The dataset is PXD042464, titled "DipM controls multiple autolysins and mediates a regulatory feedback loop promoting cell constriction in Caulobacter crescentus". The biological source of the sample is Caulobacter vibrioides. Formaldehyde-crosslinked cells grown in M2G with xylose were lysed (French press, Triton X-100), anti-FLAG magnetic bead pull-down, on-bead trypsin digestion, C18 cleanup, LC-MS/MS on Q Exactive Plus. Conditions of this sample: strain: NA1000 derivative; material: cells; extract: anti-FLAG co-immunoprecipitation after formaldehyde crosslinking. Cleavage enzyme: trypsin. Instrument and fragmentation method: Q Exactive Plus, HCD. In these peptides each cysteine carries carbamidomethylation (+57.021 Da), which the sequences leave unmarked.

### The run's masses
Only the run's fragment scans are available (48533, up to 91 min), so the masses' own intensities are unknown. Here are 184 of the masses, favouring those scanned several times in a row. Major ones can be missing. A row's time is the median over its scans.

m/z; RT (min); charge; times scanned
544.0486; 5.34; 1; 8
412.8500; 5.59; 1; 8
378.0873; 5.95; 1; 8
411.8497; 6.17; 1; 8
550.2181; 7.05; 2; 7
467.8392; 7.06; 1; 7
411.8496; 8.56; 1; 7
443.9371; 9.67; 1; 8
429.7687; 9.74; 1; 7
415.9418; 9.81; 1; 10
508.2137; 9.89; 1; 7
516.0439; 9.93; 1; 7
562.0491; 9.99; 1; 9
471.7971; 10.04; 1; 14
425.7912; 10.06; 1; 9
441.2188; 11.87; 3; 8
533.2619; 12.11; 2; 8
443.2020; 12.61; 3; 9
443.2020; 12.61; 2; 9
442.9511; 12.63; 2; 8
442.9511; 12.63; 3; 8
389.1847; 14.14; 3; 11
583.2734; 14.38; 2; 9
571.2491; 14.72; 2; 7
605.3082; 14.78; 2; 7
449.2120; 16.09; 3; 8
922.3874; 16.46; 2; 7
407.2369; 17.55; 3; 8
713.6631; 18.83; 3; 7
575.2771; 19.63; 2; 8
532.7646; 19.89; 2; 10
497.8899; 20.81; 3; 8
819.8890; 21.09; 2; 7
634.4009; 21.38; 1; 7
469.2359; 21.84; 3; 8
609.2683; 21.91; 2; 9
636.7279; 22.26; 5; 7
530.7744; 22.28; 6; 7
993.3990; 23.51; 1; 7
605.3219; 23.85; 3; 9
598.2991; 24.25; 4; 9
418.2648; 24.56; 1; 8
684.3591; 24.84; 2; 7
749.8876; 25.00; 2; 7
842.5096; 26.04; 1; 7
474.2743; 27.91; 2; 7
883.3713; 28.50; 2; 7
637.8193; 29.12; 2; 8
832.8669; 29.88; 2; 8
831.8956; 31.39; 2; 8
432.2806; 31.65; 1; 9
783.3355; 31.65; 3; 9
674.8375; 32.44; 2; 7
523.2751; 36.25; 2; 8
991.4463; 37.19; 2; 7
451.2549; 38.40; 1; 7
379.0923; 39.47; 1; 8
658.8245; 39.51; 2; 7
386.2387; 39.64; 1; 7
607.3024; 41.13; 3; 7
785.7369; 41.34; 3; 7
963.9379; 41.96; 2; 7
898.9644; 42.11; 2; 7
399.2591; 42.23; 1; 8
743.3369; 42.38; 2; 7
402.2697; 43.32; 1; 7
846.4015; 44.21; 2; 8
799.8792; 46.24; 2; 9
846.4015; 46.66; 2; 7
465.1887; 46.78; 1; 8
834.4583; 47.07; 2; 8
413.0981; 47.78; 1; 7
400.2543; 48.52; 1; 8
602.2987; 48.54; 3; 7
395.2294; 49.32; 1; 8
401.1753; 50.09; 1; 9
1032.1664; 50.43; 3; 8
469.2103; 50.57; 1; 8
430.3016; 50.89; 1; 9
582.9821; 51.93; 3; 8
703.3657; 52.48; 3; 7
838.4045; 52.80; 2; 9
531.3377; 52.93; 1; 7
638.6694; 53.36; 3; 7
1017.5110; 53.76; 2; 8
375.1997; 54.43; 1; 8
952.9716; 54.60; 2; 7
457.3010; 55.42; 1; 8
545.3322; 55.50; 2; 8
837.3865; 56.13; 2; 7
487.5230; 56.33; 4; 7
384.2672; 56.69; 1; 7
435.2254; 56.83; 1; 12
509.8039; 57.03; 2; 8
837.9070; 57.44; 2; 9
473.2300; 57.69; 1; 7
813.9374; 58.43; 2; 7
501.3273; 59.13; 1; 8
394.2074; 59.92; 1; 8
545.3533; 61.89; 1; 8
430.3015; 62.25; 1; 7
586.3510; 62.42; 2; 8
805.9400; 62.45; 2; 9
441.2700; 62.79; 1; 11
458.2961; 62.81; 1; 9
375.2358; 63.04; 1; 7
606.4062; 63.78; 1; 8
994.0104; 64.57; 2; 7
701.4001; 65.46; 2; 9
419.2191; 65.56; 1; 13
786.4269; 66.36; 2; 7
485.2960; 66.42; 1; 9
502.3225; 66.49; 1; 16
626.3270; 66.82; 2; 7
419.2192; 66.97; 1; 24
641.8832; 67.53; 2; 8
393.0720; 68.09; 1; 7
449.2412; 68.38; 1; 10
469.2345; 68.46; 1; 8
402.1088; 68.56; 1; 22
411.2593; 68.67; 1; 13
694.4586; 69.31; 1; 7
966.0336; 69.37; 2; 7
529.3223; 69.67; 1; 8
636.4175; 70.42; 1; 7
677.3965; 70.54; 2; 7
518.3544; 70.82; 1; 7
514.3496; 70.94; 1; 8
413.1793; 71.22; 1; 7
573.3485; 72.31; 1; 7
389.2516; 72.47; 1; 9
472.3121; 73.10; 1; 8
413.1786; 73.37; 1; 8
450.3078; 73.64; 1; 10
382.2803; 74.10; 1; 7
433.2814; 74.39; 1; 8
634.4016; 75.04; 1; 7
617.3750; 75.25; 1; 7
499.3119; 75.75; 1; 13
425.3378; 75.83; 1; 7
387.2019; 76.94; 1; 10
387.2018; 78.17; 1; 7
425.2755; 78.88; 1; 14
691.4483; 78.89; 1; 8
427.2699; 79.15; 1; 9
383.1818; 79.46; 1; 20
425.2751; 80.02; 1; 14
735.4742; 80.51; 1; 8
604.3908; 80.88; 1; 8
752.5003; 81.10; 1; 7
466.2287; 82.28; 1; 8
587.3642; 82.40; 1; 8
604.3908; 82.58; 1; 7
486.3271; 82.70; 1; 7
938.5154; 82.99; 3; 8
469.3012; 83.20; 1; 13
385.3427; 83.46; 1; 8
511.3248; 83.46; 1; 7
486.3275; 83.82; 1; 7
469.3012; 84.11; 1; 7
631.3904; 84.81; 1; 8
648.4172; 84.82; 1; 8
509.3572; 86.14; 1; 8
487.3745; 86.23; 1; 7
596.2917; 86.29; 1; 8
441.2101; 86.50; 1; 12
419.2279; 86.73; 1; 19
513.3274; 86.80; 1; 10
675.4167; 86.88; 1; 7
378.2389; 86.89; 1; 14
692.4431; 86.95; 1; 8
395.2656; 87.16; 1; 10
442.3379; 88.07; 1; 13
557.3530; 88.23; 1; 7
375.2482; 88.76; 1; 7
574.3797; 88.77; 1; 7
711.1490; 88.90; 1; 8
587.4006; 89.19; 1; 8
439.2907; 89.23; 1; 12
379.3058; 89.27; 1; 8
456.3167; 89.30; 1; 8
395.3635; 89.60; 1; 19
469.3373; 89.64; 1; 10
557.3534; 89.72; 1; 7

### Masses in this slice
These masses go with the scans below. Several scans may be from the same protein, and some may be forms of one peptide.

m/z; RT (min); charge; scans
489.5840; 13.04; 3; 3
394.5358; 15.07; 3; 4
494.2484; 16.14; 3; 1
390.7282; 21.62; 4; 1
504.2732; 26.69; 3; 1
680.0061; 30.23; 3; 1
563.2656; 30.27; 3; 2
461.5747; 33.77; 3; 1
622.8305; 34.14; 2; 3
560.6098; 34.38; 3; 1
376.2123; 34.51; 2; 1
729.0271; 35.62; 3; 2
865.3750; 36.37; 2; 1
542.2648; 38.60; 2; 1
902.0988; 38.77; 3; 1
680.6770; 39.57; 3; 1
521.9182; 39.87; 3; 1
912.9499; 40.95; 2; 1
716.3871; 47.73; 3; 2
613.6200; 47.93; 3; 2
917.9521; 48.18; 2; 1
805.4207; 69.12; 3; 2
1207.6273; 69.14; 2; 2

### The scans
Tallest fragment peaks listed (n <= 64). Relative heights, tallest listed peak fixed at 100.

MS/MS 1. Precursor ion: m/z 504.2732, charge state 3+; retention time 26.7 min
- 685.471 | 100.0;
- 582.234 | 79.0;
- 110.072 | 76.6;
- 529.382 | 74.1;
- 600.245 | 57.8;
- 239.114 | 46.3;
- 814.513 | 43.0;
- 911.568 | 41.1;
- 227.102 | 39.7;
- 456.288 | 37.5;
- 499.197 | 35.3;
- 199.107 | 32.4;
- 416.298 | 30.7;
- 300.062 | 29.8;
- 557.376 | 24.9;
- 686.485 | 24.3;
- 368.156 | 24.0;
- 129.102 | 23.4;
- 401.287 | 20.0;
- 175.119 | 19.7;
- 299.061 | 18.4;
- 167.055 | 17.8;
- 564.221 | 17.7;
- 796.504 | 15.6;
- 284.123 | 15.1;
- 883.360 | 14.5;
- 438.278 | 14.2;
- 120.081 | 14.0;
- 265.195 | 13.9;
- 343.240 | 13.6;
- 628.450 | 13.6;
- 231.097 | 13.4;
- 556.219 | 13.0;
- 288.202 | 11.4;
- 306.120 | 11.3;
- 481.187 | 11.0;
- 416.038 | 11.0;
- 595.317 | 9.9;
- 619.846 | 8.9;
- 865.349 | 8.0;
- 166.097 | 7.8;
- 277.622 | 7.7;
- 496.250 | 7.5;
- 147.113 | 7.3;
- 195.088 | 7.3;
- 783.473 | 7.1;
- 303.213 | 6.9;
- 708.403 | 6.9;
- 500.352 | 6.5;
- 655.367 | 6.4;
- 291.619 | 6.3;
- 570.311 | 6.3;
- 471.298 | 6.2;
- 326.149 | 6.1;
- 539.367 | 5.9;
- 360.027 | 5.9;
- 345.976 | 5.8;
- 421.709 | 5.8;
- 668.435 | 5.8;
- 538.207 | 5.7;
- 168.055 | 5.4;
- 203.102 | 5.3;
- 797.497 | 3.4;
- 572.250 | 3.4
Ions assigned:
* 147.113 = y1 +K
* 303.213 = y2 +R
* 416.298 = y3 +L
* 529.382 = y4 +L
* 265.195 = y4 2+
* 628.450 = y5 +V
* 685.471 = y6 +G
* 343.240 = y6 2+
* 814.513 = y7 +E
* 911.568 = y8 +P
* 456.288 = y8 2+
* 239.114 = b2 +HT
* 368.156 = b3 +E
* 499.197 = b4 +M
* 600.245 = b5 +T
* 883.360 = b8 +PEG
* 129.102 = y1-H2O
* 796.504 = y7-H2O
* 481.187 = b4-H2O
* 582.234 = b5-H2O
* 291.619 = b5-H2O 2+
* 865.349 = b8-H2O
* 572.250 = a5
* 199.107 = internal-TP
* 203.102 = internal-TE-CO
* 227.102 = internal-PE
* 231.097 = internal-TE
* 284.123 = internal-PEG
* 110.072 = imm. H
Call: HTEMTPEGVLLRK
Match confidence: 0.99

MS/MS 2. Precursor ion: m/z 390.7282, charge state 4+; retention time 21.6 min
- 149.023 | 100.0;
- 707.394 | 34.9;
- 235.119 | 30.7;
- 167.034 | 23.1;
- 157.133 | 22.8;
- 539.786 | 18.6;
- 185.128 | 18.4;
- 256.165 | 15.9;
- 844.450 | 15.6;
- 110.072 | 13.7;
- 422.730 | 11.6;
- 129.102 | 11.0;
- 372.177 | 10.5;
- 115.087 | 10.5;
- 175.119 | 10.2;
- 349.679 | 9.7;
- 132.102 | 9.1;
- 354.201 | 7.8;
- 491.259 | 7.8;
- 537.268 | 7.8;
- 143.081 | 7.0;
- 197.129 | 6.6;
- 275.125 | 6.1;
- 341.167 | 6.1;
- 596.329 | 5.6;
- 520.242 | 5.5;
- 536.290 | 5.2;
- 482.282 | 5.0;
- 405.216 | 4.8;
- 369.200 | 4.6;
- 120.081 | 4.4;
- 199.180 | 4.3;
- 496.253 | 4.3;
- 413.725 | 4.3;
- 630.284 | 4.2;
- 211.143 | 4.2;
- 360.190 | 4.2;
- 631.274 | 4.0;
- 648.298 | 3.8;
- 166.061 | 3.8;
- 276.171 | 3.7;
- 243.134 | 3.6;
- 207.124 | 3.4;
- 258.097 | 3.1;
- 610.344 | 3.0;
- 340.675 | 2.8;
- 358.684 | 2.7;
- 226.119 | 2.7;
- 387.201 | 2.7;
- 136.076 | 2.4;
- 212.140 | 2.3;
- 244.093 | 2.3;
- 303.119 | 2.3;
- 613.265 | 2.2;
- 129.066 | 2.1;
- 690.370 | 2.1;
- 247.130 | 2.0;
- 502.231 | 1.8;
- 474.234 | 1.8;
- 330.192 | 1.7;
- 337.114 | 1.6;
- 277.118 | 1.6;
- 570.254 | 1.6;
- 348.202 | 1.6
Ions assigned:
* 175.119 = y1 +R
* 369.200 = y3 +GH
* 482.282 = y4 +I
* 610.344 = y5 +Q
* 707.394 = y6 +P
* 354.201 = y6 2+
* 844.450 = y7 +H
* 422.730 = y7 2+
* 491.259 = y8 2+ +H
* 539.786 = y9 2+ +P
* 360.190 = y9 3+
* 596.329 = y10 2+ +L
* 185.128 = b2 +IA
* 256.165 = b3 +A
* 690.370 = y6-NH3
* 157.133 = a2
* 348.202 = internal-LPH
* 372.177 = internal-PHH
* 110.072 = imm. H
Call: IAALLPHHPQIGHR
Match confidence: 0.99

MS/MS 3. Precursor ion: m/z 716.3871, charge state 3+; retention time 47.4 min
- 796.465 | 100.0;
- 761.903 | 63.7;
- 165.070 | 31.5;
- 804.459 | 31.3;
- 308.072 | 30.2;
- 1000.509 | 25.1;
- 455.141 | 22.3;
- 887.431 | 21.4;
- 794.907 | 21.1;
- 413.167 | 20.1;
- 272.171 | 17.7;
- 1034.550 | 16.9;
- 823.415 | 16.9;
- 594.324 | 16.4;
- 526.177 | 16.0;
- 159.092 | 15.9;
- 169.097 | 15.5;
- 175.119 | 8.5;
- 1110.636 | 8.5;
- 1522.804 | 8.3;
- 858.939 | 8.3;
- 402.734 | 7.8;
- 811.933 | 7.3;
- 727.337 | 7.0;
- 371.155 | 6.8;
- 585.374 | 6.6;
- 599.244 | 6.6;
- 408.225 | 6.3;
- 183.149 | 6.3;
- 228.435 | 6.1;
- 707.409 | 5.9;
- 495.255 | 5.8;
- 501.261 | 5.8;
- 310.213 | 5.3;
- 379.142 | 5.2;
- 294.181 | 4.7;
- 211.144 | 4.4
Ions assigned:
* 294.181 = y2 +FK
* 408.225 = y3 +N
* 495.255 = y4 +S
* 594.324 = y5 +V
* 707.409 = y6 +I
* 804.459 = y7 +P
* 402.734 = y7 2+
* 1034.550 = y9 +ET
* 887.431 = b9
* 1000.509 = b10 +I
* 310.213 = internal-PIV
* 371.155 = internal-PSGE
Call: GLM[Oxidation]AKPSGEIIETPIVSNFK
Match confidence: 0.90
Likely also present: M[Oxidation]CFAVPAEDWKPNPVLTR, charge 3, m/z 716.35; its peaks: y1 175.119, b2 308.072, b3 455.141, b4 526.177, y5 585.374, y7 796.465, y9 1110.636, y13 1522.804

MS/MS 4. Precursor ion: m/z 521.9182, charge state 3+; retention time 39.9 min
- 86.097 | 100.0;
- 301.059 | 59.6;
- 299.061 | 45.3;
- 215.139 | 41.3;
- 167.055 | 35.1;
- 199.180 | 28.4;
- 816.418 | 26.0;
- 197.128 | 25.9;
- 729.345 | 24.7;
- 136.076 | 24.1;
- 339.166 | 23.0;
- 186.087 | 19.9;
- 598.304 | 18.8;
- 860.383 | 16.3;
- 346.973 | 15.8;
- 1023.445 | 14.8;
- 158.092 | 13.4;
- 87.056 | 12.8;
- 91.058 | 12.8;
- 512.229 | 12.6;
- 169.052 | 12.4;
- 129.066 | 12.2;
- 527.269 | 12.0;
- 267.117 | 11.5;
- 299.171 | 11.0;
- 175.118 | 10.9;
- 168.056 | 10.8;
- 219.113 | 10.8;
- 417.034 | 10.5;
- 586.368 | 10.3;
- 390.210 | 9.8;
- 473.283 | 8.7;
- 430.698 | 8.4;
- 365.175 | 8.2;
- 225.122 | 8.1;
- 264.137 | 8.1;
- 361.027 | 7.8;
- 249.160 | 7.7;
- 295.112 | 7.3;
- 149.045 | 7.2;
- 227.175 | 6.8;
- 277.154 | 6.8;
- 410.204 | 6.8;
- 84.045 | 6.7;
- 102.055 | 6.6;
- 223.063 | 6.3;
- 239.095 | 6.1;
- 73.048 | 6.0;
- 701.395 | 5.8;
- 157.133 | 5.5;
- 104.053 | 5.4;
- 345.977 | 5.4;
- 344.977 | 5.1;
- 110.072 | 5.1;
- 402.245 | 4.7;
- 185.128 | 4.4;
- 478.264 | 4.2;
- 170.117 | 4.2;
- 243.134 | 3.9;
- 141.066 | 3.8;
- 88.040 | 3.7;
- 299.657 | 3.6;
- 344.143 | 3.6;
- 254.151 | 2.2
Ions assigned:
* 175.118 = y1 +R
* 390.210 = y4 +SGA
* 527.269 = y5 +H
* 264.137 = y5 2+
* 598.304 = y6 +A
* 299.657 = y6 2+
* 729.345 = y7 +M
* 365.175 = y7 2+
* 860.383 = y8 +M
* 430.698 = y8 2+
* 1023.445 = y9 +Y
* 512.229 = y9 2+
* 243.134 = b2 +EI
* 158.092 = y1-NH3
* 225.122 = b2-H2O
* 339.166 = b3-H2O
* 410.204 = b4-H2O
* 102.055 = a1
* 215.139 = a2
* 129.066 = internal-GA
* 157.133 = internal-AI-CO
* 185.128 = internal-AI
* 186.087 = internal-NA
* 249.160 = internal-IY-CO
* 267.117 = internal-YM-CO
* 277.154 = internal-IY
* 295.112 = internal-YM
* 299.171 = internal-INA
* 84.045 = imm. E-H2O
* 86.097 = imm. L/I
* 87.056 = imm. N
* 104.053 = imm. M
* 110.072 = imm. H
* 136.076 = imm. Y
Call: EINAIYMMAHSGAR
Match confidence: 0.99

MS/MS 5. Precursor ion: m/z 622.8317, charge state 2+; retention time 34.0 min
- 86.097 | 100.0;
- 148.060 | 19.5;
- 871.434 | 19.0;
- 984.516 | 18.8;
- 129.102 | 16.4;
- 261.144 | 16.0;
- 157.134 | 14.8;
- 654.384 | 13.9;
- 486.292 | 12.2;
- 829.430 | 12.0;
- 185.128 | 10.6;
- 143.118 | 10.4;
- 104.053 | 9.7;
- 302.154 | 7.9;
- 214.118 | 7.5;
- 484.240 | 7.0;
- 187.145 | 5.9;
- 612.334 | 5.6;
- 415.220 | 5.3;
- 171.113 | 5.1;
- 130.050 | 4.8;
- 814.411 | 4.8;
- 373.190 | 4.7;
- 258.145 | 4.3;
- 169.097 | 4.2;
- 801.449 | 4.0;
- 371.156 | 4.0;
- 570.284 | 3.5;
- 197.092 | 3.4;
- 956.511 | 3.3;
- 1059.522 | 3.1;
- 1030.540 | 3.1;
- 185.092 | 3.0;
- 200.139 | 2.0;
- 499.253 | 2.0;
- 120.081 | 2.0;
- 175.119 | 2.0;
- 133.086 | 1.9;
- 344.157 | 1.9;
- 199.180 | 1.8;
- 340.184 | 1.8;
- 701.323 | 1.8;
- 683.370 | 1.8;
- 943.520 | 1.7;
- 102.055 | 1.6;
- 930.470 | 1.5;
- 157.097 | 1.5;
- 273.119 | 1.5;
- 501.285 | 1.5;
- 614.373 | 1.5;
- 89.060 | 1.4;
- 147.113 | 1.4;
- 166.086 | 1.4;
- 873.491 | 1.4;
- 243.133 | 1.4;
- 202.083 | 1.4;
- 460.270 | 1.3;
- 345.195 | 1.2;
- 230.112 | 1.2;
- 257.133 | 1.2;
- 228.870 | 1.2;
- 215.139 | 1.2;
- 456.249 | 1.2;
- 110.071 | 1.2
Ions assigned:
* 148.060 = y1 +E
* 261.144 = y2 +I
* 171.113 = b2 +GL
* 302.154 = b3 +M
* 373.190 = b4 +A
* 501.285 = b5 +K
* 871.434 = b9
* 984.516 = b10 +I
* 130.050 = y1-H2O
* 243.133 = y2-H2O
* 143.118 = a2
* 345.195 = a4
* 157.097 = internal-PS-CO
* 185.092 = internal-PS
* 200.139 = internal-AK
* 371.156 = internal-PSGE
* 484.240 = internal-PSGEI
* 86.097 = imm. L/I
* 102.055 = imm. E
* 104.053 = imm. M
Call: GLMAKPSGEIIE
Match confidence: 0.99

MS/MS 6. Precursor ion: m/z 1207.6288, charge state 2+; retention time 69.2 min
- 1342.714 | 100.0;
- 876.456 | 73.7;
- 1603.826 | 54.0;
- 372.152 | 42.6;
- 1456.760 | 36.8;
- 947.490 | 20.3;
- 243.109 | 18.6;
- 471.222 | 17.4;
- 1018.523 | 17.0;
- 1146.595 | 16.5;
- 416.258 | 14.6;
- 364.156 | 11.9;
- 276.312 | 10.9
Ions assigned:
* 416.258 = y3 +QIR
* 876.456 = y7
* 947.490 = y8 +A
* 1018.523 = y9 +A
* 1146.595 = y10 +Q
* 1342.714 = y12 +PV
* 1456.760 = y13 +N
* 1603.826 = y14 +F
* 243.109 = b2 +NQ
* 372.152 = b3 +E
* 471.222 = b4 +V
Call: NQEVLNIFNPVQAAPTFDQIR
Match confidence: 0.99

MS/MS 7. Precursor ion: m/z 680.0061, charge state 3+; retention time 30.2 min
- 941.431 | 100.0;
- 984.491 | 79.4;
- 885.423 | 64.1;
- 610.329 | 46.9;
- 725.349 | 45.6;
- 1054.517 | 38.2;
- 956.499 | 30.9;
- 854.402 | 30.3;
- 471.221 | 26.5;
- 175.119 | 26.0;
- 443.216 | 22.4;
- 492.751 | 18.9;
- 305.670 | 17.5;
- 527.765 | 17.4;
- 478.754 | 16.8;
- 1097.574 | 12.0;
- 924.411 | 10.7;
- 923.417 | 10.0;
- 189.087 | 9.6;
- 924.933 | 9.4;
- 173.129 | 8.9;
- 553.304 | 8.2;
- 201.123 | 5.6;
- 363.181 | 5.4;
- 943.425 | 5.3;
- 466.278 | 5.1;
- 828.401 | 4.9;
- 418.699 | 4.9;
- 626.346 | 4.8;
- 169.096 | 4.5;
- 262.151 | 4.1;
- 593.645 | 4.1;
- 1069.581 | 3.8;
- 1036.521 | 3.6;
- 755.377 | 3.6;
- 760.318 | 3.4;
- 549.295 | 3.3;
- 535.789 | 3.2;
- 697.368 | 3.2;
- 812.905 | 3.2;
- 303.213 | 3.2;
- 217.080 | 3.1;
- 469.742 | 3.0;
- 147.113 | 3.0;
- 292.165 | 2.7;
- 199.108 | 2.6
Ions assigned:
* 175.119 = y1 +R
* 303.213 = y2 +K
* 466.278 = y3 +Y
* 553.304 = y4 +S
* 610.329 = y5 +G
* 305.670 = y5 2+
* 725.349 = y6 +D
* 363.181 = y6 2+
* 854.402 = y7 +E
* 941.431 = y8 +S
* 471.221 = y8 2+
* 1054.517 = y9 +L
* 527.765 = y9 2+
* 755.377 = y14 2+
* 593.645 = y16 3+ +LR
* 697.368 = b7
* 828.401 = b8 +M
* 885.423 = b9 +G
* 443.216 = b9 2+
* 984.491 = b10 +V
* 492.751 = b10 2+
* 1097.574 = b11 +L
* 549.295 = b11 2+
* 418.699 = y7-H2O 2+
* 923.417 = y8-H2O
* 924.411 = y8-NH3
* 1036.521 = y9-H2O
* 956.499 = a10
* 1069.581 = a11
* 169.096 = internal-PA
* 173.129 = internal-LS-CO
* 189.087 = internal-SE-CO
* 201.123 = internal-LS
* 217.080 = internal-SE
* 292.165 = internal-YK
Call: GSDLRPAMGVLSEDGSYKR
Match confidence: 0.99

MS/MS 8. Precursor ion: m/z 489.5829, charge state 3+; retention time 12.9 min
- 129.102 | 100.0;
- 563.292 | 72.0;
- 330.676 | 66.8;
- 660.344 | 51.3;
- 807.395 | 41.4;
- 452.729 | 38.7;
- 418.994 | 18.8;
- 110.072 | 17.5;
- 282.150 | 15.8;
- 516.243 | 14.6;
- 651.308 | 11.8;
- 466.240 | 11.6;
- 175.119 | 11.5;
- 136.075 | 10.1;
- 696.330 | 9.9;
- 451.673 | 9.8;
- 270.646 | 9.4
Ions assigned:
* 175.119 = y1 +R
* 466.240 = y4 +YGA
* 563.292 = y5 +P
* 282.150 = y5 2+
* 660.344 = y6 +P
* 330.676 = y6 2+
* 516.243 = b4
* 807.395 = b6 +YK
* 452.729 = b7 2+ +P
* 136.075 = imm. Y
Call: ERETYKPPYGAR
Match confidence: 0.90

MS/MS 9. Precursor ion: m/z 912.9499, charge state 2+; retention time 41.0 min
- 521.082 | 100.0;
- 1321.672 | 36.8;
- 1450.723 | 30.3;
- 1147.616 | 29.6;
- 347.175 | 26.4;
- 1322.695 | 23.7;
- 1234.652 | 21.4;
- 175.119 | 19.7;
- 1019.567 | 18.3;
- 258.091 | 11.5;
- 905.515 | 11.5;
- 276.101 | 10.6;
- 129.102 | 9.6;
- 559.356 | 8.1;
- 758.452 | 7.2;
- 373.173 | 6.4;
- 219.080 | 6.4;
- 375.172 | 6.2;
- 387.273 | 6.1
Ions assigned:
* 175.119 = y1 +R
* 387.273 = y3 +LV
* 559.356 = y5 +AT
* 758.452 = y7 +AQ
* 905.515 = y8 +F
* 1019.567 = y9 +N
* 1147.616 = y11 +GA
* 1234.652 = y12 +S
* 1321.672 = y13 +S
* 1450.723 = y14 +E
* 219.080 = b2 +MS
* 276.101 = b3 +G
* 375.172 = b4 +V
* 258.091 = b3-H2O
* 347.175 = a4
* 373.173 = internal-SGVE
Call: MSGVESSGANFAQATLVR
Match confidence: 0.99

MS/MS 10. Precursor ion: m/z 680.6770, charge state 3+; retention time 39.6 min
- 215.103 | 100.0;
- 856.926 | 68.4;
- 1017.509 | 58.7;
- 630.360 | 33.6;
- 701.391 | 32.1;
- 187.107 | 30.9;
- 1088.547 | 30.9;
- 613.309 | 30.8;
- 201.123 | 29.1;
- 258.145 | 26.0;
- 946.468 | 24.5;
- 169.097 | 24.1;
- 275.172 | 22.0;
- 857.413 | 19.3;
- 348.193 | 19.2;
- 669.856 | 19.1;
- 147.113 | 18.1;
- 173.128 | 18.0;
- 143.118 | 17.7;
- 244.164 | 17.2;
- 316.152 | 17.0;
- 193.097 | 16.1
Ions assigned:
* 147.113 = y1 +K
* 275.172 = y2 +Q
* 630.360 = y6
* 701.391 = y7 +A
* 946.468 = y9 +NM
* 1017.509 = y10 +A
* 1088.547 = y11 +A
* 613.309 = y12 2+ +H
* 669.856 = y13 2+ +L
* 856.926 = y17 2+
* 215.103 = b2 +VD
* 258.145 = y2-NH3
* 187.107 = a2
* 173.128 = internal-LS-CO
* 201.123 = internal-LS
* 316.152 = internal-DLS
Call: VDLSSAELHAANMAGANLQK
Match confidence: 0.99

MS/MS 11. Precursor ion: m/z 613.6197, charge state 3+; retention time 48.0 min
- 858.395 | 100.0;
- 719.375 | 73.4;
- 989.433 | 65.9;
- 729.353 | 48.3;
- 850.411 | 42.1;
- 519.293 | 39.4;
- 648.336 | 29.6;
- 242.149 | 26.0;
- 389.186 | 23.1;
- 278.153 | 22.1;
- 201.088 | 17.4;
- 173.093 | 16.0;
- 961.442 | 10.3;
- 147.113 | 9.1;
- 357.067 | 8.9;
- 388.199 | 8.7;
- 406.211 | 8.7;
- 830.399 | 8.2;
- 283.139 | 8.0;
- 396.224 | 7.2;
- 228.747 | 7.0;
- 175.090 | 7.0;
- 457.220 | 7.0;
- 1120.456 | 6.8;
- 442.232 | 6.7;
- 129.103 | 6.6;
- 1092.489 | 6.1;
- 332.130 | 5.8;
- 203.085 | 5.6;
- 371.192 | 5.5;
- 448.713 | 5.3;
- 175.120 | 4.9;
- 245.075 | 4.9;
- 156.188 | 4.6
Ions assigned:
* 147.113 = y1 +K
* 278.153 = y2 +M
* 406.211 = y3 +Q
* 519.293 = y4 +L
* 648.336 = y5 +E
* 719.375 = y6 +A
* 850.411 = y7 +M
* 173.093 = b2 +AT
* 729.353 = b7
* 858.395 = b8 +E
* 989.433 = b9 +M
* 129.103 = y1-H2O
* 388.199 = y3-H2O
* 389.186 = y3-NH3
* 1092.489 = y9-H2O
* 830.399 = a8
* 961.442 = a9
* 175.090 = internal-MA-CO
* 201.088 = internal-AE
* 203.085 = internal-MA
* 242.149 = internal-LQ
* 245.075 = internal-DE
* 332.130 = internal-MAE
* 371.192 = internal-ELQ
* 442.232 = internal-AELQ
Call: ATDRVADEMMAELQMK
Match confidence: 0.99

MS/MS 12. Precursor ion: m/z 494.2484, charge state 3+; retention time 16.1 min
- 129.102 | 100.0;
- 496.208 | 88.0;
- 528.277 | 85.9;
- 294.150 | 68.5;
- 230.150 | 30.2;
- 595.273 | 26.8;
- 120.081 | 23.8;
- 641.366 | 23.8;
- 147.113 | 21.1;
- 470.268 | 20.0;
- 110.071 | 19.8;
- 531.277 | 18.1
Ions assigned:
* 147.113 = y1 +K
* 294.150 = y2 +M[Oxidation]
* 496.208 = y4 +SD
* 595.273 = y5 +V
* 528.277 = b4
* 641.366 = b5 +L
* 129.102 = y1-H2O
* 230.150 = y2-CH4SO
* 531.277 = y5-CH4SO
Call: LREELSGTVSDM[Oxidation]K
Match confidence: 0.99

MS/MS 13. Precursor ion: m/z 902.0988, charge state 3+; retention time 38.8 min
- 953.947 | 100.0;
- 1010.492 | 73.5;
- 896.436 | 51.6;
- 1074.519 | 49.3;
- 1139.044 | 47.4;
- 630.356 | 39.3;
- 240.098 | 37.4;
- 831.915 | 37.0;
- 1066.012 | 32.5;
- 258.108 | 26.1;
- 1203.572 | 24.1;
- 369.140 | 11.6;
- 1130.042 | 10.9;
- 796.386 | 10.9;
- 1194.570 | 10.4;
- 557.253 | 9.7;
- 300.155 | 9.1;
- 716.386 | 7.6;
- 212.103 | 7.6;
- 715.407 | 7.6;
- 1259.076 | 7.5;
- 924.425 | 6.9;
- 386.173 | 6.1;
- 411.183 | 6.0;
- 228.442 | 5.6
Ions assigned:
* 715.407 = y7
* 630.356 = y12 2+
* 716.386 = y14 2+ +GD
* 831.915 = y16 2+ +AC
* 896.436 = y17 2+ +E
* 953.947 = y18 2+ +D
* 1010.492 = y19 2+ +L
* 1074.519 = y20 2+ +Q
* 1139.044 = y21 2+ +E
* 300.155 = b3 +GLE
* 557.253 = b5 +QE
* 1066.012 = y20-NH3 2+
* 1130.042 = y21-H2O 2+
* 1259.076 = y23-NH3 2+
* 411.183 = b4-NH3
* 240.098 = internal-EQ-H2O
* 258.108 = internal-EQ
Call: GLEQEQLDEACGDSSTRLPSGLSVR
Match confidence: 0.90

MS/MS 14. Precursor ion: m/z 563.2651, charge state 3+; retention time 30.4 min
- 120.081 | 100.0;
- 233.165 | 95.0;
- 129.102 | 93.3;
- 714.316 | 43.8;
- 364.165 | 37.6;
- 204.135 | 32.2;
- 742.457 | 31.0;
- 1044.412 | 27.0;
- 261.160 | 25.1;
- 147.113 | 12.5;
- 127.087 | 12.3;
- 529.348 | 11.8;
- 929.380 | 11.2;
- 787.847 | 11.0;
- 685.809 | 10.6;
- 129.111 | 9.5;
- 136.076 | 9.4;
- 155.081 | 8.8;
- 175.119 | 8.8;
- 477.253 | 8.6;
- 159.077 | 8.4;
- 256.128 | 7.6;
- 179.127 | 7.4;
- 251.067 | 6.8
Ions assigned:
* 147.113 = y1 +K
* 204.135 = y2 +G
* 364.165 = y3 +C
* 477.253 = y4 +L
* 929.380 = y7 +YEC
* 1044.412 = y8 +D
* 685.809 = y11 2+ +PTK
* 714.316 = y12 2+ +G
* 787.847 = y13 2+ +F
* 261.160 = b2 +IF
* 129.102 = y1-H2O
* 233.165 = a2
* 127.087 = internal-GP-CO
* 155.081 = internal-GP
* 256.128 = internal-GPT
* 120.081 = imm. F
* 136.076 = imm. Y
Call: IFGPTKDYECLCGK
Match confidence: 0.99

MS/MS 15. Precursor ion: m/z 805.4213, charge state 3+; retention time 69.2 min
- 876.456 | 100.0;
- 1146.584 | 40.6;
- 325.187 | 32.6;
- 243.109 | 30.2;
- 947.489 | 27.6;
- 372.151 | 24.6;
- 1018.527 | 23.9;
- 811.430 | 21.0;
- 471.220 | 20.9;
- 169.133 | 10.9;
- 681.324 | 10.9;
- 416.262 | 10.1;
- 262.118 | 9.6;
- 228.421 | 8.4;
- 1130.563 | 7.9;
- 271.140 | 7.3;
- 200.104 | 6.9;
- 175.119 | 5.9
Same neutral mass as scan 6, in a different charge state and at about the same time. Shared peaks include that scan's b2, b3, b4, y3, y7, y8, y9 and y10.
Ions assigned:
* 175.119 = y1 +R
* 416.262 = y3 +QI
* 876.456 = y7
* 947.489 = y8 +A
* 1018.527 = y9 +A
* 1146.584 = y10 +Q
* 243.109 = b2 +NQ
* 372.151 = b3 +E
* 471.220 = b4 +V
* 811.430 = b7 +LNI
* 681.324 = b6-NH3
* 200.104 = internal-QA
* 262.118 = internal-FN
* 271.140 = internal-QAA
* 325.187 = internal-PVQ
Call: NQEVLNIFNPVQAAPTFDQIR
Match confidence: 0.99

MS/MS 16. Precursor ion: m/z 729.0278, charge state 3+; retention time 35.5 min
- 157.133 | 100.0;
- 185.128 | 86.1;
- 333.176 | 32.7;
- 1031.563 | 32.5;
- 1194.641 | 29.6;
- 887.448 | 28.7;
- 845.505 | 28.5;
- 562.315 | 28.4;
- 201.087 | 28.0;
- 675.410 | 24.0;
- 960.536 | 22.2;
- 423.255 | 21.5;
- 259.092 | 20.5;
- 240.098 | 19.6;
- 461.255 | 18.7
Ions assigned:
* 333.176 = y3 +GEK
* 562.315 = y5 +TK
* 675.410 = y6 +I
* 845.505 = y8 +GL
* 423.255 = y8 2+
* 960.536 = y9 +D
* 1031.563 = y10 +A
* 1194.641 = y11 +Y
* 185.128 = b2 +LA
* 157.133 = a2
* 201.087 = internal-AE
* 259.092 = internal-EE
Call: LAEEYEQQYADGLITKGEK
Match confidence: 0.90

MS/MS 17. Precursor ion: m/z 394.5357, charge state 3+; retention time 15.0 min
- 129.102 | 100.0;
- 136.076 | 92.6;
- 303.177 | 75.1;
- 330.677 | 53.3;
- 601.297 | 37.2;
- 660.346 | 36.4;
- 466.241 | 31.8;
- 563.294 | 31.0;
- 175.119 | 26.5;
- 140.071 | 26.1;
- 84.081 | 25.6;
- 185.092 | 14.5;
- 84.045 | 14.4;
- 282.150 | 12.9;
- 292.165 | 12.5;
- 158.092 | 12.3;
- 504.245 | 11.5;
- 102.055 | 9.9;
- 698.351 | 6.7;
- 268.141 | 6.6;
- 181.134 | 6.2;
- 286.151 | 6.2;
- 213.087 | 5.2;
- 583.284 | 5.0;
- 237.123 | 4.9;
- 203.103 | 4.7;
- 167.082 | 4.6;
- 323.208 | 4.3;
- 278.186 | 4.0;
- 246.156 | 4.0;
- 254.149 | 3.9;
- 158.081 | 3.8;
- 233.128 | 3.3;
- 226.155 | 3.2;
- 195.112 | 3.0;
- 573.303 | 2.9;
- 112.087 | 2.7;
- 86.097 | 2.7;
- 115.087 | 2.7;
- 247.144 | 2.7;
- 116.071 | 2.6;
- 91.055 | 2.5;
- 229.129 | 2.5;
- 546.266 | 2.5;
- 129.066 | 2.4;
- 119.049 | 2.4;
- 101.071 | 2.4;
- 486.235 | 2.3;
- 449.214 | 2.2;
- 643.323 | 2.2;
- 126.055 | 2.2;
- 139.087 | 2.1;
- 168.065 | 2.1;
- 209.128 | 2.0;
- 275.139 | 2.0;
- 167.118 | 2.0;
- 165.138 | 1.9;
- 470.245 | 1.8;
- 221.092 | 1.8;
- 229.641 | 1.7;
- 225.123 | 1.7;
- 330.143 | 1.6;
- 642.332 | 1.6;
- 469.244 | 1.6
Relative to scan 8, the neutral mass is about 285.14 Da lighter. Recurring here: scan 8's y1, y4, y5, y5 2+, y6 and y6 2+.
Ions assigned:
* 175.119 = y1 +R
* 246.156 = y2 +A
* 303.177 = y3 +G
* 466.241 = y4 +Y
* 563.294 = y5 +P
* 282.150 = y5 2+
* 660.346 = y6 +P
* 330.677 = y6 2+
* 504.245 = b9 2+
* 158.092 = y1-NH3
* 229.129 = y2-NH3
* 286.151 = y3-NH3
* 449.214 = y4-NH3
* 546.266 = y5-NH3
* 643.323 = y6-NH3
* 213.087 = b2-H2O
* 601.297 = b5-H2O
* 698.351 = b6-H2O
* 102.055 = a1
* 203.103 = a2
* 101.071 = internal-GA-CO
* 129.066 = internal-GA
* 167.118 = internal-PP-CO
* 195.112 = internal-PP
* 221.092 = internal-YG
* 226.155 = internal-KP
* 292.165 = internal-YK
* 323.208 = internal-KPP
* 486.235 = internal-PPYGA
* 84.045 = imm. E-H2O
* 84.081 = imm. K-NH3
* 112.087 = imm. R-NH3
* 136.076 = imm. Y
Call: ETYKPPYGAR
Match confidence: 0.99

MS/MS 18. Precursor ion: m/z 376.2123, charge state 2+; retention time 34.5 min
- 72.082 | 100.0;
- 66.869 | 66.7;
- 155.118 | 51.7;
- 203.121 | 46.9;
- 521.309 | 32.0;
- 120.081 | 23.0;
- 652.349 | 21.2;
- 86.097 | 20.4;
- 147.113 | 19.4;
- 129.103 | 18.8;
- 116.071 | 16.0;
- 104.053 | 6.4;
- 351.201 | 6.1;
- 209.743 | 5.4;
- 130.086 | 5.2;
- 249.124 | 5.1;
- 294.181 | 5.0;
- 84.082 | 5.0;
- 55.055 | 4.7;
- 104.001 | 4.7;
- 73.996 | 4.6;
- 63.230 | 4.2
Ions assigned:
* 147.113 = y1 +K
* 294.181 = y2 +F
* 351.201 = y3 +G
* 521.309 = y5 +GL
* 652.349 = y6 +M
* 129.103 = y1-H2O
* 130.086 = y1-NH3
* 203.121 = a2
* 72.082 = imm. V
* 84.082 = imm. K-NH3
* 86.097 = imm. L/I
* 104.053 = imm. M
* 120.081 = imm. F
Call: VMGLGFK
Match confidence: 0.99

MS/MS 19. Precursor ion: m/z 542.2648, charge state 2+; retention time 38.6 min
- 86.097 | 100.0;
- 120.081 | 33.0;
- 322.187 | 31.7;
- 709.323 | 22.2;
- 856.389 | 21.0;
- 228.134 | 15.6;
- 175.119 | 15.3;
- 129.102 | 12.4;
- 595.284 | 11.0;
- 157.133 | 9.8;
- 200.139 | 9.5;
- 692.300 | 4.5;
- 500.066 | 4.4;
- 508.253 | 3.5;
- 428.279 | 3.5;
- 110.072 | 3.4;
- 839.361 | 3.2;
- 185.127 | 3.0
Ions assigned:
* 175.119 = y1 +R
* 322.187 = y2 +F
* 508.253 = y4 +AD
* 595.284 = y5 +S
* 709.323 = y6 +N
* 856.389 = y7 +F
* 228.134 = b3 +GGI
* 692.300 = y6-NH3
* 839.361 = y7-NH3
* 200.139 = a3
* 86.097 = imm. L/I
* 120.081 = imm. F
Call: GGIFNSADFR
Match confidence: 0.99

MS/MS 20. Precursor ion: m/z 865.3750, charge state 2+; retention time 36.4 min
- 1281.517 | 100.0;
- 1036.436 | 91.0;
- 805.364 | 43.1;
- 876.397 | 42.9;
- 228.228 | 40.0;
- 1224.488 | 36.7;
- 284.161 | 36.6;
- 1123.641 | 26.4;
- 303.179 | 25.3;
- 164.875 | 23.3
Ions assigned:
* 303.179 = y3 +AGR
* 805.364 = y7
* 876.397 = y8 +A
* 1036.436 = y9 +C
* 1224.488 = y11 +GM
* 1281.517 = y12 +G
* 284.161 = b3-H2O
Call: LTSFGGMCANCDLAGR
Match confidence: 0.90

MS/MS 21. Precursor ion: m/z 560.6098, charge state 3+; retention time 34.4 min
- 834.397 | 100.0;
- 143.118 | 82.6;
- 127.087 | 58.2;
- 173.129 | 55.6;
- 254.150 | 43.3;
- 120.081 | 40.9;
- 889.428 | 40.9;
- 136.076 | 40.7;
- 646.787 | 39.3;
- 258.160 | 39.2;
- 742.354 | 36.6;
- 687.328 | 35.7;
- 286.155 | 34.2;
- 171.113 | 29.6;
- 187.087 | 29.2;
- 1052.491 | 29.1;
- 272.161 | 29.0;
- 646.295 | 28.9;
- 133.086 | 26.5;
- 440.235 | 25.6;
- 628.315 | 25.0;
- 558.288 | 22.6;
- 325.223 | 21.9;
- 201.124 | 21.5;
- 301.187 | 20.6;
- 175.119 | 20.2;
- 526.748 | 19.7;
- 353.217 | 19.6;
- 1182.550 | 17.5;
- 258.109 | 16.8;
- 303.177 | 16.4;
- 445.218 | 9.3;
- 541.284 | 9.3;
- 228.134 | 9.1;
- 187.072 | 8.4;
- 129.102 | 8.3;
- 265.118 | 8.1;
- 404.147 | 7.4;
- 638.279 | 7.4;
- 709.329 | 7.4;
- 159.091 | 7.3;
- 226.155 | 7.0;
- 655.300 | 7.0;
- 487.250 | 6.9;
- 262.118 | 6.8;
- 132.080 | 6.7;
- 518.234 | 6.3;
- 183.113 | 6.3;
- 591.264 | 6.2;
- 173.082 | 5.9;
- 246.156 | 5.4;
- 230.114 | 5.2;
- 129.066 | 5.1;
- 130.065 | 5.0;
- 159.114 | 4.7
Ions assigned:
* 175.119 = y1 +R
* 246.156 = y2 +A
* 303.177 = y3 +G
* 440.235 = y4 +H
* 541.284 = y5 +T
* 628.315 = y6 +S
* 742.354 = y7 +N
* 889.428 = y8 +F
* 445.218 = y8 2+
* 526.748 = y9 2+ +Y
* 591.264 = y10 2+ +E
* 655.300 = y11 2+ +Q
* 171.113 = b2 +GL
* 272.161 = b3 +T
* 1052.491 = b9
* 286.155 = y3-NH3
* 518.234 = y9-NH3 2+
* 646.295 = y11-H2O 2+
* 646.787 = y11-NH3 2+
* 254.150 = b3-H2O
* 353.217 = b4-H2O
* 709.329 = b13-NH3 2+
* 143.118 = a2
* 129.066 = internal-GA
* 173.129 = internal-TV-CO
* 183.113 = internal-TV-H2O
* 201.124 = internal-TV
* 228.134 = internal-VQ
* 230.114 = internal-QE-CO
* 258.109 = internal-QE
* 262.118 = internal-FN
* 120.081 = imm. F
* 136.076 = imm. Y
Call: GLTVQEYFNSTHGAR
Match confidence: 0.99

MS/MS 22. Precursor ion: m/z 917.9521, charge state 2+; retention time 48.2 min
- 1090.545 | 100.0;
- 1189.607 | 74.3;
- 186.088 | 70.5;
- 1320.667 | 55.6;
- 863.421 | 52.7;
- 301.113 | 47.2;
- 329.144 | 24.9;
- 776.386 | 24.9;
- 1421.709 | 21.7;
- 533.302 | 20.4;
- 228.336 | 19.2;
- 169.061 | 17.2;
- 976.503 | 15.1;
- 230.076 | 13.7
Ions assigned:
* 533.302 = y5
* 776.386 = y8 +GAD
* 863.421 = y9 +S
* 976.503 = y10 +L
* 1090.545 = y11 +N
* 1189.607 = y12 +V
* 1320.667 = y13 +M
* 1421.709 = y14 +T
* 186.088 = b2 +NA
* 301.113 = b3 +D
* 169.061 = b2-NH3
Call: NADLTMVNLSGADLSSAR
Match confidence: 0.99

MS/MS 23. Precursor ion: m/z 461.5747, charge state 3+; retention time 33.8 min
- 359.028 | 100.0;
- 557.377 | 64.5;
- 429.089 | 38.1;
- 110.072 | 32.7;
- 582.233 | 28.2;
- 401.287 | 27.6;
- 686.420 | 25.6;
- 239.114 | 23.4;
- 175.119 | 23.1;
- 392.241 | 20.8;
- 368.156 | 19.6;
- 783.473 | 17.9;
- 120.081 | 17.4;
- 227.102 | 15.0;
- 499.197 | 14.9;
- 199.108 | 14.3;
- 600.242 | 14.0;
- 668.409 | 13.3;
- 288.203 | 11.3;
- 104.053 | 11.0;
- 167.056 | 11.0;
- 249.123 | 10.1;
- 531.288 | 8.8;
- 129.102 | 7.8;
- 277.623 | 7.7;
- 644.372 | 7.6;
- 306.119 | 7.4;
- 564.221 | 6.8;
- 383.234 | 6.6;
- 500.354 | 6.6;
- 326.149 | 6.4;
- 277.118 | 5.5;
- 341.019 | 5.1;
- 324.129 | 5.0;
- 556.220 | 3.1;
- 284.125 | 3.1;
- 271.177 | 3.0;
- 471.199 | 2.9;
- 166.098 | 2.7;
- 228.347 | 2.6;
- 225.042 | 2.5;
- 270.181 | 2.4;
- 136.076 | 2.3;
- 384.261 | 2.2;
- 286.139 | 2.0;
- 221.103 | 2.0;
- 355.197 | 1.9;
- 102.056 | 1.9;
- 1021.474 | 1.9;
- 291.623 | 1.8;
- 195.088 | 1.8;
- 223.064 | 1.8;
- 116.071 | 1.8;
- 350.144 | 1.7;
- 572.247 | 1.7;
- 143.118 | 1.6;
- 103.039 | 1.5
Against scan 1, this peptide measures about 128.10 Da lighter. The peaks in common include that scan's b2, b3, b4 and b5. Shifted by that mass: that scan's y2 to 175.119 (y1 here), y3 to 288.203 (y2 here), y4 to 401.287 (y3 here), y5 to 500.354 (y4 here), y6 to 557.377 (y5 here).
Ions assigned:
* 175.119 = y1 +R
* 288.203 = y2 +L
* 401.287 = y3 +L
* 500.354 = y4 +V
* 557.377 = y5 +G
* 686.420 = y6 +E
* 783.473 = y7 +P
* 392.241 = y7 2+
* 239.114 = b2 +HT
* 368.156 = b3 +E
* 499.197 = b4 +M
* 600.242 = b5 +T
* 271.177 = y2-NH3
* 384.261 = y3-NH3
* 668.409 = y6-H2O
* 383.234 = y7-H2O 2+
* 221.103 = b2-H2O
* 350.144 = b3-H2O
* 582.233 = b5-H2O
* 291.623 = b5-H2O 2+
* 471.199 = a4
* 572.247 = a5
* 199.108 = internal-TP
* 227.102 = internal-PE
* 270.181 = internal-GVL
* 284.125 = internal-PEG
* 286.139 = internal-EGV
* 102.056 = imm. E
* 104.053 = imm. M
* 110.072 = imm. H
Call: HTEMTPEGVLLR
Match confidence: 0.99

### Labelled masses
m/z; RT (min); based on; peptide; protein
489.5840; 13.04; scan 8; ERETYKPPYGAR; rpoC
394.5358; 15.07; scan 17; ETYKPPYGAR; rpoC
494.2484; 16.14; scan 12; LREELSGTVSDM[Oxidation]K; rpoC
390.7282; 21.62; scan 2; IAALLPHHPQIGHR; rpoC
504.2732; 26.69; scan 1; HTEMTPEGVLLRK; rpoC
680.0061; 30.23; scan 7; GSDLRPAMGVLSEDGSYKR; rpoC
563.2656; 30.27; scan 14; IFGPTKDYECLCGK; rpoC
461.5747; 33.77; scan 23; HTEMTPEGVLLR; rpoC
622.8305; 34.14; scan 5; GLMAKPSGEIIE; rpoC
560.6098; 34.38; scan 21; GLTVQEYFNSTHGAR; rpoC
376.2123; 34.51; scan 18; VMGLGFK; rpoC
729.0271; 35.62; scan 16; LAEEYEQQYADGLITKGEK; rpoC
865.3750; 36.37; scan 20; LTSFGGMCANCDLAGR; Pentapeptide repeats containing protein (A0A0H3CAS8)
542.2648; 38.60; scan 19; GGIFNSADFR; Pentapeptide repeats containing protein (A0A0H3CAS8)
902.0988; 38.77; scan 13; GLEQEQLDEACGDSSTRLPSGLSVR; Pentapeptide repeats containing protein (A0A0H3CAS8)
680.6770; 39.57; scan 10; VDLSSAELHAANMAGANLQK; Pentapeptide repeats containing protein (A0A0H3CAS8)
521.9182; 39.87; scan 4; EINAIYMMAHSGAR; rpoC
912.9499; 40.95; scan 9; MSGVESSGANFAQATLVR; Pentapeptide repeats containing protein (A0A0H3CAS8)
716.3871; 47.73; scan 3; GLM[Oxidation]AKPSGEIIETPIVSNFK; rpoC
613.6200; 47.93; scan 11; ATDRVADEMMAELQMK; rpoC
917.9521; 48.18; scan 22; NADLTMVNLSGADLSSAR; Pentapeptide repeats containing protein (A0A0H3CAS8)
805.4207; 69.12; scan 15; NQEVLNIFNPVQAAPTFDQIR; rpoC
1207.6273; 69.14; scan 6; NQEVLNIFNPVQAAPTFDQIR; rpoC

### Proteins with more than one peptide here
- Scans 1, 2, 3, 4, 5, 6, 7, 8, 11, 12, 14, 15, 16, 17, 18, 21 and 23: 16 peptides of DNA-directed RNA polymerase subunit beta' (rpoC, Q9AAU1). These scans cover residues 2-22, 62-75, 203-215, 554-566, 577-590, 624-630, 660-678, 689-704, 714-727, 741-760, 762-776, 984-995 and 1063-1081 of its 1396 residues.
- Scans 9, 10, 13, 19, 20 and 22: 6 peptides of Pentapeptide repeats containing protein (CCNA_01968, A0A0H3CAS8). These scans cover residues 34-49, 111-148 and 203-255 of its 289 residues.